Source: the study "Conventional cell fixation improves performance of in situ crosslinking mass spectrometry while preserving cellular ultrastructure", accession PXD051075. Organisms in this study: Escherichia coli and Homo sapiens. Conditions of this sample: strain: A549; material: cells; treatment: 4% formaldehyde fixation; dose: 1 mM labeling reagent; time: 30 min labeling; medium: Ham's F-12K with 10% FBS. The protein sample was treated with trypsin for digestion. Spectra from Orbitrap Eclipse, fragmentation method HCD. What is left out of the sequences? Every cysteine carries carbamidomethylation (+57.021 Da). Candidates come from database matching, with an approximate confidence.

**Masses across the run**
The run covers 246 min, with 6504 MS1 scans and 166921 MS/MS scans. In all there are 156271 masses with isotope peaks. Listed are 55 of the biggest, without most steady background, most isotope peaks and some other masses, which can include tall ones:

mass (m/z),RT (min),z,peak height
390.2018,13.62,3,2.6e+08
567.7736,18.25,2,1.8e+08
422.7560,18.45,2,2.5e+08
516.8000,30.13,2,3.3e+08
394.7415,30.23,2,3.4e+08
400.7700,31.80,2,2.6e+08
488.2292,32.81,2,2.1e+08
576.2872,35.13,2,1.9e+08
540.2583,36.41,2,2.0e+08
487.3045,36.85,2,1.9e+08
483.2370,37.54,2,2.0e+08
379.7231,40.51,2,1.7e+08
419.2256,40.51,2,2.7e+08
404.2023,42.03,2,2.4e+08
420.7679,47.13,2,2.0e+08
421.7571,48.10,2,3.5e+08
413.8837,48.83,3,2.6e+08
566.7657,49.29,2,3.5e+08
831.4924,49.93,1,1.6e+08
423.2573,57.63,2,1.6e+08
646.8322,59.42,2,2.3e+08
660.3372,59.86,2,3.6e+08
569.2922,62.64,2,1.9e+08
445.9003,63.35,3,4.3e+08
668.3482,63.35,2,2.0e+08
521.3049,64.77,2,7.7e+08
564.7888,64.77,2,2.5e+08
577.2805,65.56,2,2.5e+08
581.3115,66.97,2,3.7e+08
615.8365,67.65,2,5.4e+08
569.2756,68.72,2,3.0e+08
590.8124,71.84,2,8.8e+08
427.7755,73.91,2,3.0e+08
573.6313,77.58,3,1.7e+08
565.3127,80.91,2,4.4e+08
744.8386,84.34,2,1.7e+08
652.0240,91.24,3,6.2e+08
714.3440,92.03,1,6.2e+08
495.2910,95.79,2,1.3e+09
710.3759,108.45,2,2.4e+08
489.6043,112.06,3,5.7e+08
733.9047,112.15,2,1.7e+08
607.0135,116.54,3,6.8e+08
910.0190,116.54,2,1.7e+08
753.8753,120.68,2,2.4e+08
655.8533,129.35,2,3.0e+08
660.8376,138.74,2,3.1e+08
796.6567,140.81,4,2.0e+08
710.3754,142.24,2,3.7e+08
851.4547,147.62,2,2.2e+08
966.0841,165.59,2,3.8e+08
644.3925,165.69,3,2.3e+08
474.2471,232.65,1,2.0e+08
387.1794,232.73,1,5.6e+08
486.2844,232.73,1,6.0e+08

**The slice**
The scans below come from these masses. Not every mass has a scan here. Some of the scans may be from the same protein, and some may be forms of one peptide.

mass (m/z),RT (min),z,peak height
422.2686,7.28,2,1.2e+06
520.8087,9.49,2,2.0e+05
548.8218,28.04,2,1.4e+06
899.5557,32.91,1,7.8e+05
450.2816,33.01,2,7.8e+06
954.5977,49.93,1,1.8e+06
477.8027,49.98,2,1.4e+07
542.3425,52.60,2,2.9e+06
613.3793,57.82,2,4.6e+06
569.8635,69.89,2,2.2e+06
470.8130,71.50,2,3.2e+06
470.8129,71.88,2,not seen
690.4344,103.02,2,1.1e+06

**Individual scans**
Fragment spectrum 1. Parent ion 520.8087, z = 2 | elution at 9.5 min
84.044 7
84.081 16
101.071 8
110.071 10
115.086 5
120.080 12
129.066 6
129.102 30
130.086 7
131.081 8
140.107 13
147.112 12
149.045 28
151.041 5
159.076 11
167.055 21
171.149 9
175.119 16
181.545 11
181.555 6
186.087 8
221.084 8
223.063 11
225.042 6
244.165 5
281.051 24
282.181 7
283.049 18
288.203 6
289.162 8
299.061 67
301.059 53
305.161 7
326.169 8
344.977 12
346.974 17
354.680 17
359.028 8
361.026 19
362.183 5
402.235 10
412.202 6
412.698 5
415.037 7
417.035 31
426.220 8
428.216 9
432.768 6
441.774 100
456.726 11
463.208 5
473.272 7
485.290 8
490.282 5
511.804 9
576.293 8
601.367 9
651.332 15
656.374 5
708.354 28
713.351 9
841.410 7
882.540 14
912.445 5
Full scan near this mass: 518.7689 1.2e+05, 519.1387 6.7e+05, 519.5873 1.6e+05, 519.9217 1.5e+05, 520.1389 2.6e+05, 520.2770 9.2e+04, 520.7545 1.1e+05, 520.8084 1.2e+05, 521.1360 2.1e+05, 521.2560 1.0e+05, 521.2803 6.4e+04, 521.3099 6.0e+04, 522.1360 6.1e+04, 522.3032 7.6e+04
Rank 1: ASPK[+56.0262]KAPGTK - 85%
Peak identities:
- 84.08: imm. K-NH3
- 129.10: y1-H2O
- 130.09: y1-NH3
- 131.08: a2
- 147.11: y1
- 159.08: b2
- 402.24: y4
- 432.77: y8-H2O++
- 441.77: y8++
- 473.27: y5
- 485.29: y9++
- 511.80: p-H2O++
- 601.37: y6
- 882.54: y8

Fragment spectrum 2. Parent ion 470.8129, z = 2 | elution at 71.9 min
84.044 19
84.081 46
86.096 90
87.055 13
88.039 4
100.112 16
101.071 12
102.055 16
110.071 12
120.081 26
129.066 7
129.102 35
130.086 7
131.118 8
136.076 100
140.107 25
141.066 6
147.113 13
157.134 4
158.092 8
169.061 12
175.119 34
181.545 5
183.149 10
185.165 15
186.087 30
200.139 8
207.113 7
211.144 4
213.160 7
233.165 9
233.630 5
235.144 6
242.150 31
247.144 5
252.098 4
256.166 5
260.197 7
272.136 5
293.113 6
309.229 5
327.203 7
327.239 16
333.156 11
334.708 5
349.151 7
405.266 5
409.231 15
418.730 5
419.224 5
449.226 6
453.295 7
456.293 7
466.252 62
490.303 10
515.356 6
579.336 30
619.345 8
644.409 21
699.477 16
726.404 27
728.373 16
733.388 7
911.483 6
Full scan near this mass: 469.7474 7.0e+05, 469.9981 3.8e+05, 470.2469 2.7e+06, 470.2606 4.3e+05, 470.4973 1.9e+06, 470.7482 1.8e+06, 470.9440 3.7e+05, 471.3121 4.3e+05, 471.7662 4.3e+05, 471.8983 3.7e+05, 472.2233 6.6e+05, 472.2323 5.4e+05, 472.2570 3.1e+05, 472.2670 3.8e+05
Rank 1: LQK[+56.0262]AALLK - 65%
Peak identities:
- 84.04: imm. Q-NH3
- 84.08: imm. K-NH3
- 86.10: imm. L/I
- 101.07: imm. Q
- 129.10: y1-H2O
- 130.09: y1-NH3
- 147.11: y1
- 242.15: b2
- 260.20: y2
- 515.36: y5
- 699.48: y6

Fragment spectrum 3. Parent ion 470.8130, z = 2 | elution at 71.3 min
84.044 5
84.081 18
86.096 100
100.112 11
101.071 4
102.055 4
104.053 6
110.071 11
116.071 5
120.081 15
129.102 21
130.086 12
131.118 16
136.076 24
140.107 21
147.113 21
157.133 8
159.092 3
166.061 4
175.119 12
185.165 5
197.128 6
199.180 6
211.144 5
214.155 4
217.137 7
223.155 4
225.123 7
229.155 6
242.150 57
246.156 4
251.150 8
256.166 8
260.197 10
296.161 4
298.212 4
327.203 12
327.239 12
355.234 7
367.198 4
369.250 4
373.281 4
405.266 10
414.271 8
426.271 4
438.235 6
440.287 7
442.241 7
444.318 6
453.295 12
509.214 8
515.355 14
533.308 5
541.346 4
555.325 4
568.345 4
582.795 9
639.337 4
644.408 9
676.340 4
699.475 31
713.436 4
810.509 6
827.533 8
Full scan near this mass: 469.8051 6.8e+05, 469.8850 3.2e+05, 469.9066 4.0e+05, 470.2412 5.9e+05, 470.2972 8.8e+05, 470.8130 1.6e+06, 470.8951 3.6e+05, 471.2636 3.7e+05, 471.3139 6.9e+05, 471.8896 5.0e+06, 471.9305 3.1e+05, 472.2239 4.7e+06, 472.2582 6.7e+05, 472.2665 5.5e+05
Rank 1: LQK[+56.0262]AALLK - 90%
Peak identities:
- 84.04: imm. Q-NH3
- 84.08: imm. K-NH3
- 86.10: imm. L/I
- 101.07: imm. Q
- 129.10: y1-H2O
- 130.09: y1-NH3
- 147.11: y1
- 214.16: a2
- 225.12: b2-NH3
- 242.15: b2
- 256.17: int K[+56.0262]A
- 260.20: y2
- 298.21: int ALL
- 327.20: int K[+56.0262]AA
- 369.25: int AALL
- 373.28: y3
- 414.27: y7++
- 426.27: b3
- 440.29: int K[+56.0262]AAL
- 444.32: y4
- 515.36: y5
- 568.35: b5
- 699.48: y6
- 810.51: y7-NH3
- 827.53: y7

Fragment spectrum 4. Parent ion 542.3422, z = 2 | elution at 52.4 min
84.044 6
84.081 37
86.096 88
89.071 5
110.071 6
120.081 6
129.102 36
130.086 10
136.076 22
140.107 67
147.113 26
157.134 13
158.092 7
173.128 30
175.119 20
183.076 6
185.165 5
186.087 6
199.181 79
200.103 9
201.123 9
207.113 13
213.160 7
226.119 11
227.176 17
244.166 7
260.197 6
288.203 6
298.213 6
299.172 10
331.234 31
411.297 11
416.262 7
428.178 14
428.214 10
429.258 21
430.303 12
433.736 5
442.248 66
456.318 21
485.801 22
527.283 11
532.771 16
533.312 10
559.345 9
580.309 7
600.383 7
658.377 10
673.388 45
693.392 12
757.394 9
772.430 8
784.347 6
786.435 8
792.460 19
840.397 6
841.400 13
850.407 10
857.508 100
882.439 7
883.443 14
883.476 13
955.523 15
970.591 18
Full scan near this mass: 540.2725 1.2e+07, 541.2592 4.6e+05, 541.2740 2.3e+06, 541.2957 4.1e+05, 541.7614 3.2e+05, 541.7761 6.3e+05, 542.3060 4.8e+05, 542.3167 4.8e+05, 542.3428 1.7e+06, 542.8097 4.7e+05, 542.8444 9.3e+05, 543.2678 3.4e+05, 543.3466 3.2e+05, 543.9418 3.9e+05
Rank 1: IIK[+56.0262]NEVK[+56.0262]K - 90%
Peak identities:
- 84.04: imm. E-H2O
- 84.08: imm. K-NH3
- 86.10: imm. L/I
- 129.10: y1-H2O
- 130.09: y1-NH3
- 147.11: y1
- 199.18: a2
- 227.18: b2
- 298.21: int IK[+56.0262]
- 299.17: int K[+56.0262]N
- 331.23: y2
- 411.30: b3
- 428.21: int K[+56.0262]NE
- 429.26: y6++
- 430.30: y3
- 485.80: y7++
- 527.28: int K[+56.0262]NEV
- 559.35: y4
- 673.39: y5
- 857.51: y6
- 970.59: y7

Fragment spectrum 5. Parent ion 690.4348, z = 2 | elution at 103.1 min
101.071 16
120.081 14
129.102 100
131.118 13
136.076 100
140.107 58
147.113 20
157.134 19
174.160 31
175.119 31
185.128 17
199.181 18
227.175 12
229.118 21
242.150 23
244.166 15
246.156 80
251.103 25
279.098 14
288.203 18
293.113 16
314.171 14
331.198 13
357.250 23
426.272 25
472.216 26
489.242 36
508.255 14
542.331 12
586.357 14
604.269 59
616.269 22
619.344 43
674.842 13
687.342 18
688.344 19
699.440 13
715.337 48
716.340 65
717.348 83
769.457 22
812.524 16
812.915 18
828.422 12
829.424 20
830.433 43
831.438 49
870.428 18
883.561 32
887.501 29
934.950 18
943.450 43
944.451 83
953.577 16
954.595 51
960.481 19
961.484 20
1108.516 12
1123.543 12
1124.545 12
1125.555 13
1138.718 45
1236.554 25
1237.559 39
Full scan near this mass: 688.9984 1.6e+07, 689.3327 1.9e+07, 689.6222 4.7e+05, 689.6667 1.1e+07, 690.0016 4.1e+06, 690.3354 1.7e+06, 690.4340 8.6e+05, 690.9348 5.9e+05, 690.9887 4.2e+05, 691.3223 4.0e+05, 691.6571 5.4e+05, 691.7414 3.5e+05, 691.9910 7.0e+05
Rank 1: LQK[+56.0262]AALLK[+56.0262]ASPK - 40%
Peak identities:
- 101.07: imm. Q
- 129.10: y1-H2O
- 147.11: y1
- 242.15: b2
- 244.17: y2
- 314.17: y3-NH3
- 331.20: y3
- 426.27: b3
- 586.36: y5
- 699.44: y6
- 812.52: y7
- 883.56: y8
- 954.60: y9
- 1138.72: y10

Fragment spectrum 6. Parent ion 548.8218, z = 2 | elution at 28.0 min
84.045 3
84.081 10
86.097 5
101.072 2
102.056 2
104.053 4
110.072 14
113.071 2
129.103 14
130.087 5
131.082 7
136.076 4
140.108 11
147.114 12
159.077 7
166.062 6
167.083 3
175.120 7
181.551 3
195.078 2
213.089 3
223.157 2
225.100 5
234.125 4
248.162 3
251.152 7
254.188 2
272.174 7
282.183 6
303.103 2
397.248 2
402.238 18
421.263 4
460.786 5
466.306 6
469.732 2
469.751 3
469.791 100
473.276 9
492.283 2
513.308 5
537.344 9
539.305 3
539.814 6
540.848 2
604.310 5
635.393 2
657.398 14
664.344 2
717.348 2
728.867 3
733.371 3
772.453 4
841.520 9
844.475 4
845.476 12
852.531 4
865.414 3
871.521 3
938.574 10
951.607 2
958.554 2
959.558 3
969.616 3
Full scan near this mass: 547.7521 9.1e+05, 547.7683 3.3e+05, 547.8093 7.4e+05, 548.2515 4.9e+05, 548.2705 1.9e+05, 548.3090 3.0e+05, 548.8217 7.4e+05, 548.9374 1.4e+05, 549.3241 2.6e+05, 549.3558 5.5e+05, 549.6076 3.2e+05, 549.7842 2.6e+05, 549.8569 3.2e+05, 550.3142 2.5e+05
Compared with scan 1, this peptide measures about 56.03 Da heavier. Shared peaks include that scan's b2, y1, y4 and y5. Shifted by that mass, divided by the ion's charge: that scan's y6 to 657.40, y8 to 938.57, y8++ to 469.79, y9++ to 513.31.
Rank 1: ASPK[+56.0262]K[+56.0262]APGTK - 90%
Peak identities:
- 84.08: imm. K-NH3
- 129.10: y1-H2O
- 130.09: y1-NH3
- 131.08: a2
- 147.11: y1
- 159.08: b2
- 248.16: y2
- 254.19: int PK[+56.0262]-CO
- 282.18: int PK[+56.0262]
- 402.24: y4
- 421.26: y7++
- 460.79: y8-H2O++
- 466.31: int PK[+56.0262]K[+56.0262]
- 469.79: y8++
- 473.28: y5
- 513.31: y9++
- 537.34: int PK[+56.0262]K[+56.0262]A
- 657.40: y6
- 841.52: y7
- 938.57: y8

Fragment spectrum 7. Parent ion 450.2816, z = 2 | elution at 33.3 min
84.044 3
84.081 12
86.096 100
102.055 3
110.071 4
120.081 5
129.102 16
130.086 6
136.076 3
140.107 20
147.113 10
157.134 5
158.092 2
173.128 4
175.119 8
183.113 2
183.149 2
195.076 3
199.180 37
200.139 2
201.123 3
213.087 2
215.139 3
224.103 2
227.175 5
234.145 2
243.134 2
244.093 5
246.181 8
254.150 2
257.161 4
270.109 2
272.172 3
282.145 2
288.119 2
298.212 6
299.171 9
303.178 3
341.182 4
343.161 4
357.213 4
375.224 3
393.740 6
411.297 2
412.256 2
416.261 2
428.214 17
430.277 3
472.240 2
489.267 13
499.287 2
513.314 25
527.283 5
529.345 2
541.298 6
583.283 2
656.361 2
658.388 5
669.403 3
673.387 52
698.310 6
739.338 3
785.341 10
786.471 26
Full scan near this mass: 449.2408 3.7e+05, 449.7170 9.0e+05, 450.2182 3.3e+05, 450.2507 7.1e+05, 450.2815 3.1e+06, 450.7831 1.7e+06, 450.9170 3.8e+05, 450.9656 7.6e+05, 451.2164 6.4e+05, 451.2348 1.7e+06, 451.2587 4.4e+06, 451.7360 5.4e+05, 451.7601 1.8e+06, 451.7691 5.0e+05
Compared with scan 4, the neutral mass is about 184.12 Da lighter. Recurring here: that scan's b2, b3 and y1. Shifted by that mass: that scan's y3 to 246.18 (y2 here), y4 to 375.22 (y3 here), y5 to 489.27 (y4 here), y6 to 673.39 (y5 here), y7 to 786.47 (y6 here).
Rank 1: IIK[+56.0262]NEVK - 90%
Peak identities:
- 84.04: imm. E-H2O
- 84.08: imm. K-NH3
- 86.10: imm. L/I
- 102.06: imm. E
- 129.10: y1-H2O
- 130.09: y1-NH3
- 147.11: y1
- 199.18: a2
- 227.18: b2
- 244.09: int NE
- 246.18: y2
- 298.21: int IK[+56.0262]
- 299.17: int K[+56.0262]N
- 343.16: int NEV
- 357.21: y3-H2O
- 375.22: y3
- 393.74: y6++
- 411.30: b3
- 412.26: int IK[+56.0262]N
- 428.21: int K[+56.0262]NE
- 472.24: y4-NH3
- 489.27: y4
- 527.28: int K[+56.0262]NEV
- 541.30: int IK[+56.0262]NE
- 656.36: y5-NH3
- 673.39: y5
- 786.47: y6

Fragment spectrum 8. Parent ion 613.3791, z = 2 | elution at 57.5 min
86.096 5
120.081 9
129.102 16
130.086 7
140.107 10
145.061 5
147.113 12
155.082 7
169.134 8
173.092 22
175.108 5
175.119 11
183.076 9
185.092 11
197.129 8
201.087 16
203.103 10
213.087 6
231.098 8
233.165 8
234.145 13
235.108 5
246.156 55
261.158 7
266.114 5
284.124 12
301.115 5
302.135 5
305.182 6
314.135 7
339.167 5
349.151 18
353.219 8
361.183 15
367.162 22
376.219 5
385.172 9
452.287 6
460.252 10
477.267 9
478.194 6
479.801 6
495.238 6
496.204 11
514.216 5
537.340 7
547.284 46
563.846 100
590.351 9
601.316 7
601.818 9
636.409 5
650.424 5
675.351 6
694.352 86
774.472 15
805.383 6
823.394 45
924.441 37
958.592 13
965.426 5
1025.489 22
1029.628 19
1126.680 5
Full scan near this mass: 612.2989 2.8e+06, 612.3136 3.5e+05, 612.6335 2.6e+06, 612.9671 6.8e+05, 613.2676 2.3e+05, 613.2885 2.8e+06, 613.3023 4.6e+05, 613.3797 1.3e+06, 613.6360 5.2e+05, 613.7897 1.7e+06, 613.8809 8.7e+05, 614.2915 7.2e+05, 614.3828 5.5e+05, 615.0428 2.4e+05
Rank 1: VPAK[+56.0262]K[+56.0262]ITAASK - 90%
Peak identities:
- 86.10: imm. L/I
- 129.10: y1-H2O
- 130.09: y1-NH3
- 147.11: y1
- 169.13: a2
- 197.13: b2
- 234.15: y2
- 305.18: y3
- 353.22: int PAK[+56.0262]
- 376.22: y4
- 452.29: b4
- 477.27: y5
- 479.80: y8++
- 537.34: int PAK[+56.0262]K[+56.0262]
- 563.85: y10++
- 590.35: y6
- 636.41: b5
- 650.42: int PAK[+56.0262]K[+56.0262]I
- 774.47: y7
- 958.59: y8
- 1029.63: y9
- 1126.68: y10

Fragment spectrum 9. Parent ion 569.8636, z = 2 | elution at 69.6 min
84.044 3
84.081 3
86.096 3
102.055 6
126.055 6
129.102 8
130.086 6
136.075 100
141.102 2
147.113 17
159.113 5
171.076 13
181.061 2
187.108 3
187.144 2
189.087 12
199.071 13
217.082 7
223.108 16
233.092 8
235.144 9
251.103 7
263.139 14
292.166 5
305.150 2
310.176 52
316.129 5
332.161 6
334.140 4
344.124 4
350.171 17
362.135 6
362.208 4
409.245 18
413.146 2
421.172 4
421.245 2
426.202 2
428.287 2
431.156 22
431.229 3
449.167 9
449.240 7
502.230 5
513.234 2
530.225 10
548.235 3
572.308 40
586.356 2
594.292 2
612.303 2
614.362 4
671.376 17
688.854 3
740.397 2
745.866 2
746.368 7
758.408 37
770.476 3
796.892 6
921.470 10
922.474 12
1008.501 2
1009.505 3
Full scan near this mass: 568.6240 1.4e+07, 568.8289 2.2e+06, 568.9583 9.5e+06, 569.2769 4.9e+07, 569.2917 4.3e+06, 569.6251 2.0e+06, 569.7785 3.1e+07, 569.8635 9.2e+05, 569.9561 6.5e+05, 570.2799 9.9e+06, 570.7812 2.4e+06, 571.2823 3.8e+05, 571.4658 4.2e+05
Rank 1: AALLK[+56.0262]ASPK[+56.0262]K - 30%
Peak identities:
- 84.08: imm. K-NH3
- 86.10: imm. L/I
- 129.10: y1-H2O
- 130.09: y1-NH3
- 147.11: y1
- 428.29: y3
- 586.36: y5
- 770.48: y6

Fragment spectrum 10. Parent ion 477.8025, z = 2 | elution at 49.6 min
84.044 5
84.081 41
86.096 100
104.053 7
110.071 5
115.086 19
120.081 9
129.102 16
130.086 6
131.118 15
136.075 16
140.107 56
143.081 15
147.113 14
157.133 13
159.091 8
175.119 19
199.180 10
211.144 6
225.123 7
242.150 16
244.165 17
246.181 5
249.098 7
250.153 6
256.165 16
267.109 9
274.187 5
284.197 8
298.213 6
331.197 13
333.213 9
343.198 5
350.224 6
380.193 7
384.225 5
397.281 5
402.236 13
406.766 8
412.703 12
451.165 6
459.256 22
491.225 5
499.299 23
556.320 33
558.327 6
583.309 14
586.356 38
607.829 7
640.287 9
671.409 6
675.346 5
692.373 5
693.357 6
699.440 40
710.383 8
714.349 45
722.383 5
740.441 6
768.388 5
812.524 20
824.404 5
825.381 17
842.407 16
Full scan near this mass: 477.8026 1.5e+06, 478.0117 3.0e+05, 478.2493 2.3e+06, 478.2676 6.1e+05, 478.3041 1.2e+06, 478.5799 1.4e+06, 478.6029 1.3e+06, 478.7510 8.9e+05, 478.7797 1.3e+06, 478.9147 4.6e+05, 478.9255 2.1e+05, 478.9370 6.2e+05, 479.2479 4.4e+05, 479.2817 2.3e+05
Rank 1: AALLK[+56.0262]ASPK - 90%
Peak identities:
- 84.08: imm. K-NH3
- 86.10: imm. L/I
- 115.09: a2
- 129.10: y1-H2O
- 130.09: y1-NH3
- 143.08: b2
- 147.11: y1
- 244.17: y2
- 256.17: b3
- 298.21: int ALL
- 331.20: y3
- 343.20: int K[+56.0262]AS
- 350.22: y6++
- 384.23: y4-H2O
- 402.24: y4
- 406.77: y7++
- 586.36: y5
- 699.44: y6
- 812.52: y7

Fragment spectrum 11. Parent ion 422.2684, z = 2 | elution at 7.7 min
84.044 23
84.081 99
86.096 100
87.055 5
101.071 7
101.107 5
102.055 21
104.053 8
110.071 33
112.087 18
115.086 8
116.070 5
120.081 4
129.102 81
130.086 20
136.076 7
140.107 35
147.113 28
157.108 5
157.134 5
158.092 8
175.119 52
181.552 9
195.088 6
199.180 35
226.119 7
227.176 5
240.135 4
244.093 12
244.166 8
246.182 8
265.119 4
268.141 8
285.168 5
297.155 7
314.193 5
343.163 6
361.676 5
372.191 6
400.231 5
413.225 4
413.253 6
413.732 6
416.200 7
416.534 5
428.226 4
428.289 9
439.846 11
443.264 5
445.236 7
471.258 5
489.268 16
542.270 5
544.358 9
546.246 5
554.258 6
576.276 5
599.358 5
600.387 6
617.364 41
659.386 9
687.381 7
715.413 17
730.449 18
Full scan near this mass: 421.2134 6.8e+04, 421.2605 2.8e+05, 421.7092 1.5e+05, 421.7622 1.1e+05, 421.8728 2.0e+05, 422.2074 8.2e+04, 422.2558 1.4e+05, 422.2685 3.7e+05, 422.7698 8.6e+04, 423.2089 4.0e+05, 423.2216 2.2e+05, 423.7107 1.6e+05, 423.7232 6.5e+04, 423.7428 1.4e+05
Relative to scan 7, this peptide measures about 56.03 Da lighter. The peaks in common include scan 7's b2, y1, y2 and y4. Moved by the same mass: scan 7's y5 to 617.36, y6 to 730.45.
Rank 1: IIKNEVK - 95%
Peak identities:
- 84.04: imm. E-H2O
- 84.08: imm. K-NH3
- 86.10: imm. L/I
- 87.06: imm. N
- 101.11: imm. K
- 102.06: imm. E
- 129.10: y1-H2O
- 130.09: y1-NH3
- 147.11: y1
- 199.18: a2
- 227.18: b2
- 246.18: y2
- 343.16: int NEV
- 372.19: int KNE
- 471.26: y4-H2O
- 489.27: y4
- 599.36: y5-H2O
- 617.36: y5
- 730.45: y6

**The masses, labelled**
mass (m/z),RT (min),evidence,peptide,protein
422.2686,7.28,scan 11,IIKNEVK,RPL14
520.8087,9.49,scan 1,ASPK[+56.0262]KAPGTK,RPL14
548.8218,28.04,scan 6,ASPK[+56.0262]K[+56.0262]APGTK,RPL14
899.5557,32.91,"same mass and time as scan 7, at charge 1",IIK[+56.0262]NEVK,RPL14
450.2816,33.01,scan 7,IIK[+56.0262]NEVK,RPL14
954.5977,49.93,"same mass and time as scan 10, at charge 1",AALLK[+56.0262]ASPK,RPL14
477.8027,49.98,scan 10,AALLK[+56.0262]ASPK,RPL14
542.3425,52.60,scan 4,IIK[+56.0262]NEVK[+56.0262]K,RPL14
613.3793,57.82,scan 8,VPAK[+56.0262]K[+56.0262]ITAASK,RPL14
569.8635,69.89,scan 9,AALLK[+56.0262]ASPK[+56.0262]K (only a guess),"RPL14, if the peptide is right"
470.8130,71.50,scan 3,LQK[+56.0262]AALLK,RPL14
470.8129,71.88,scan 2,LQK[+56.0262]AALLK (uncertain),"RPL14, if the peptide is right"
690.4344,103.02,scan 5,LQK[+56.0262]AALLK[+56.0262]ASPK (only a guess),"RPL14, if the peptide is right"

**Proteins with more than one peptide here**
- Scans 1, 3, 4, 6, 7, 8, 10 and 11: 6 peptides of Large ribosomal subunit protein eL14 (RPL14, P50914). These scans cover residues 122-147 and 161-171 of its 215 residues. Scans 2, 5 and 9 may belong here too.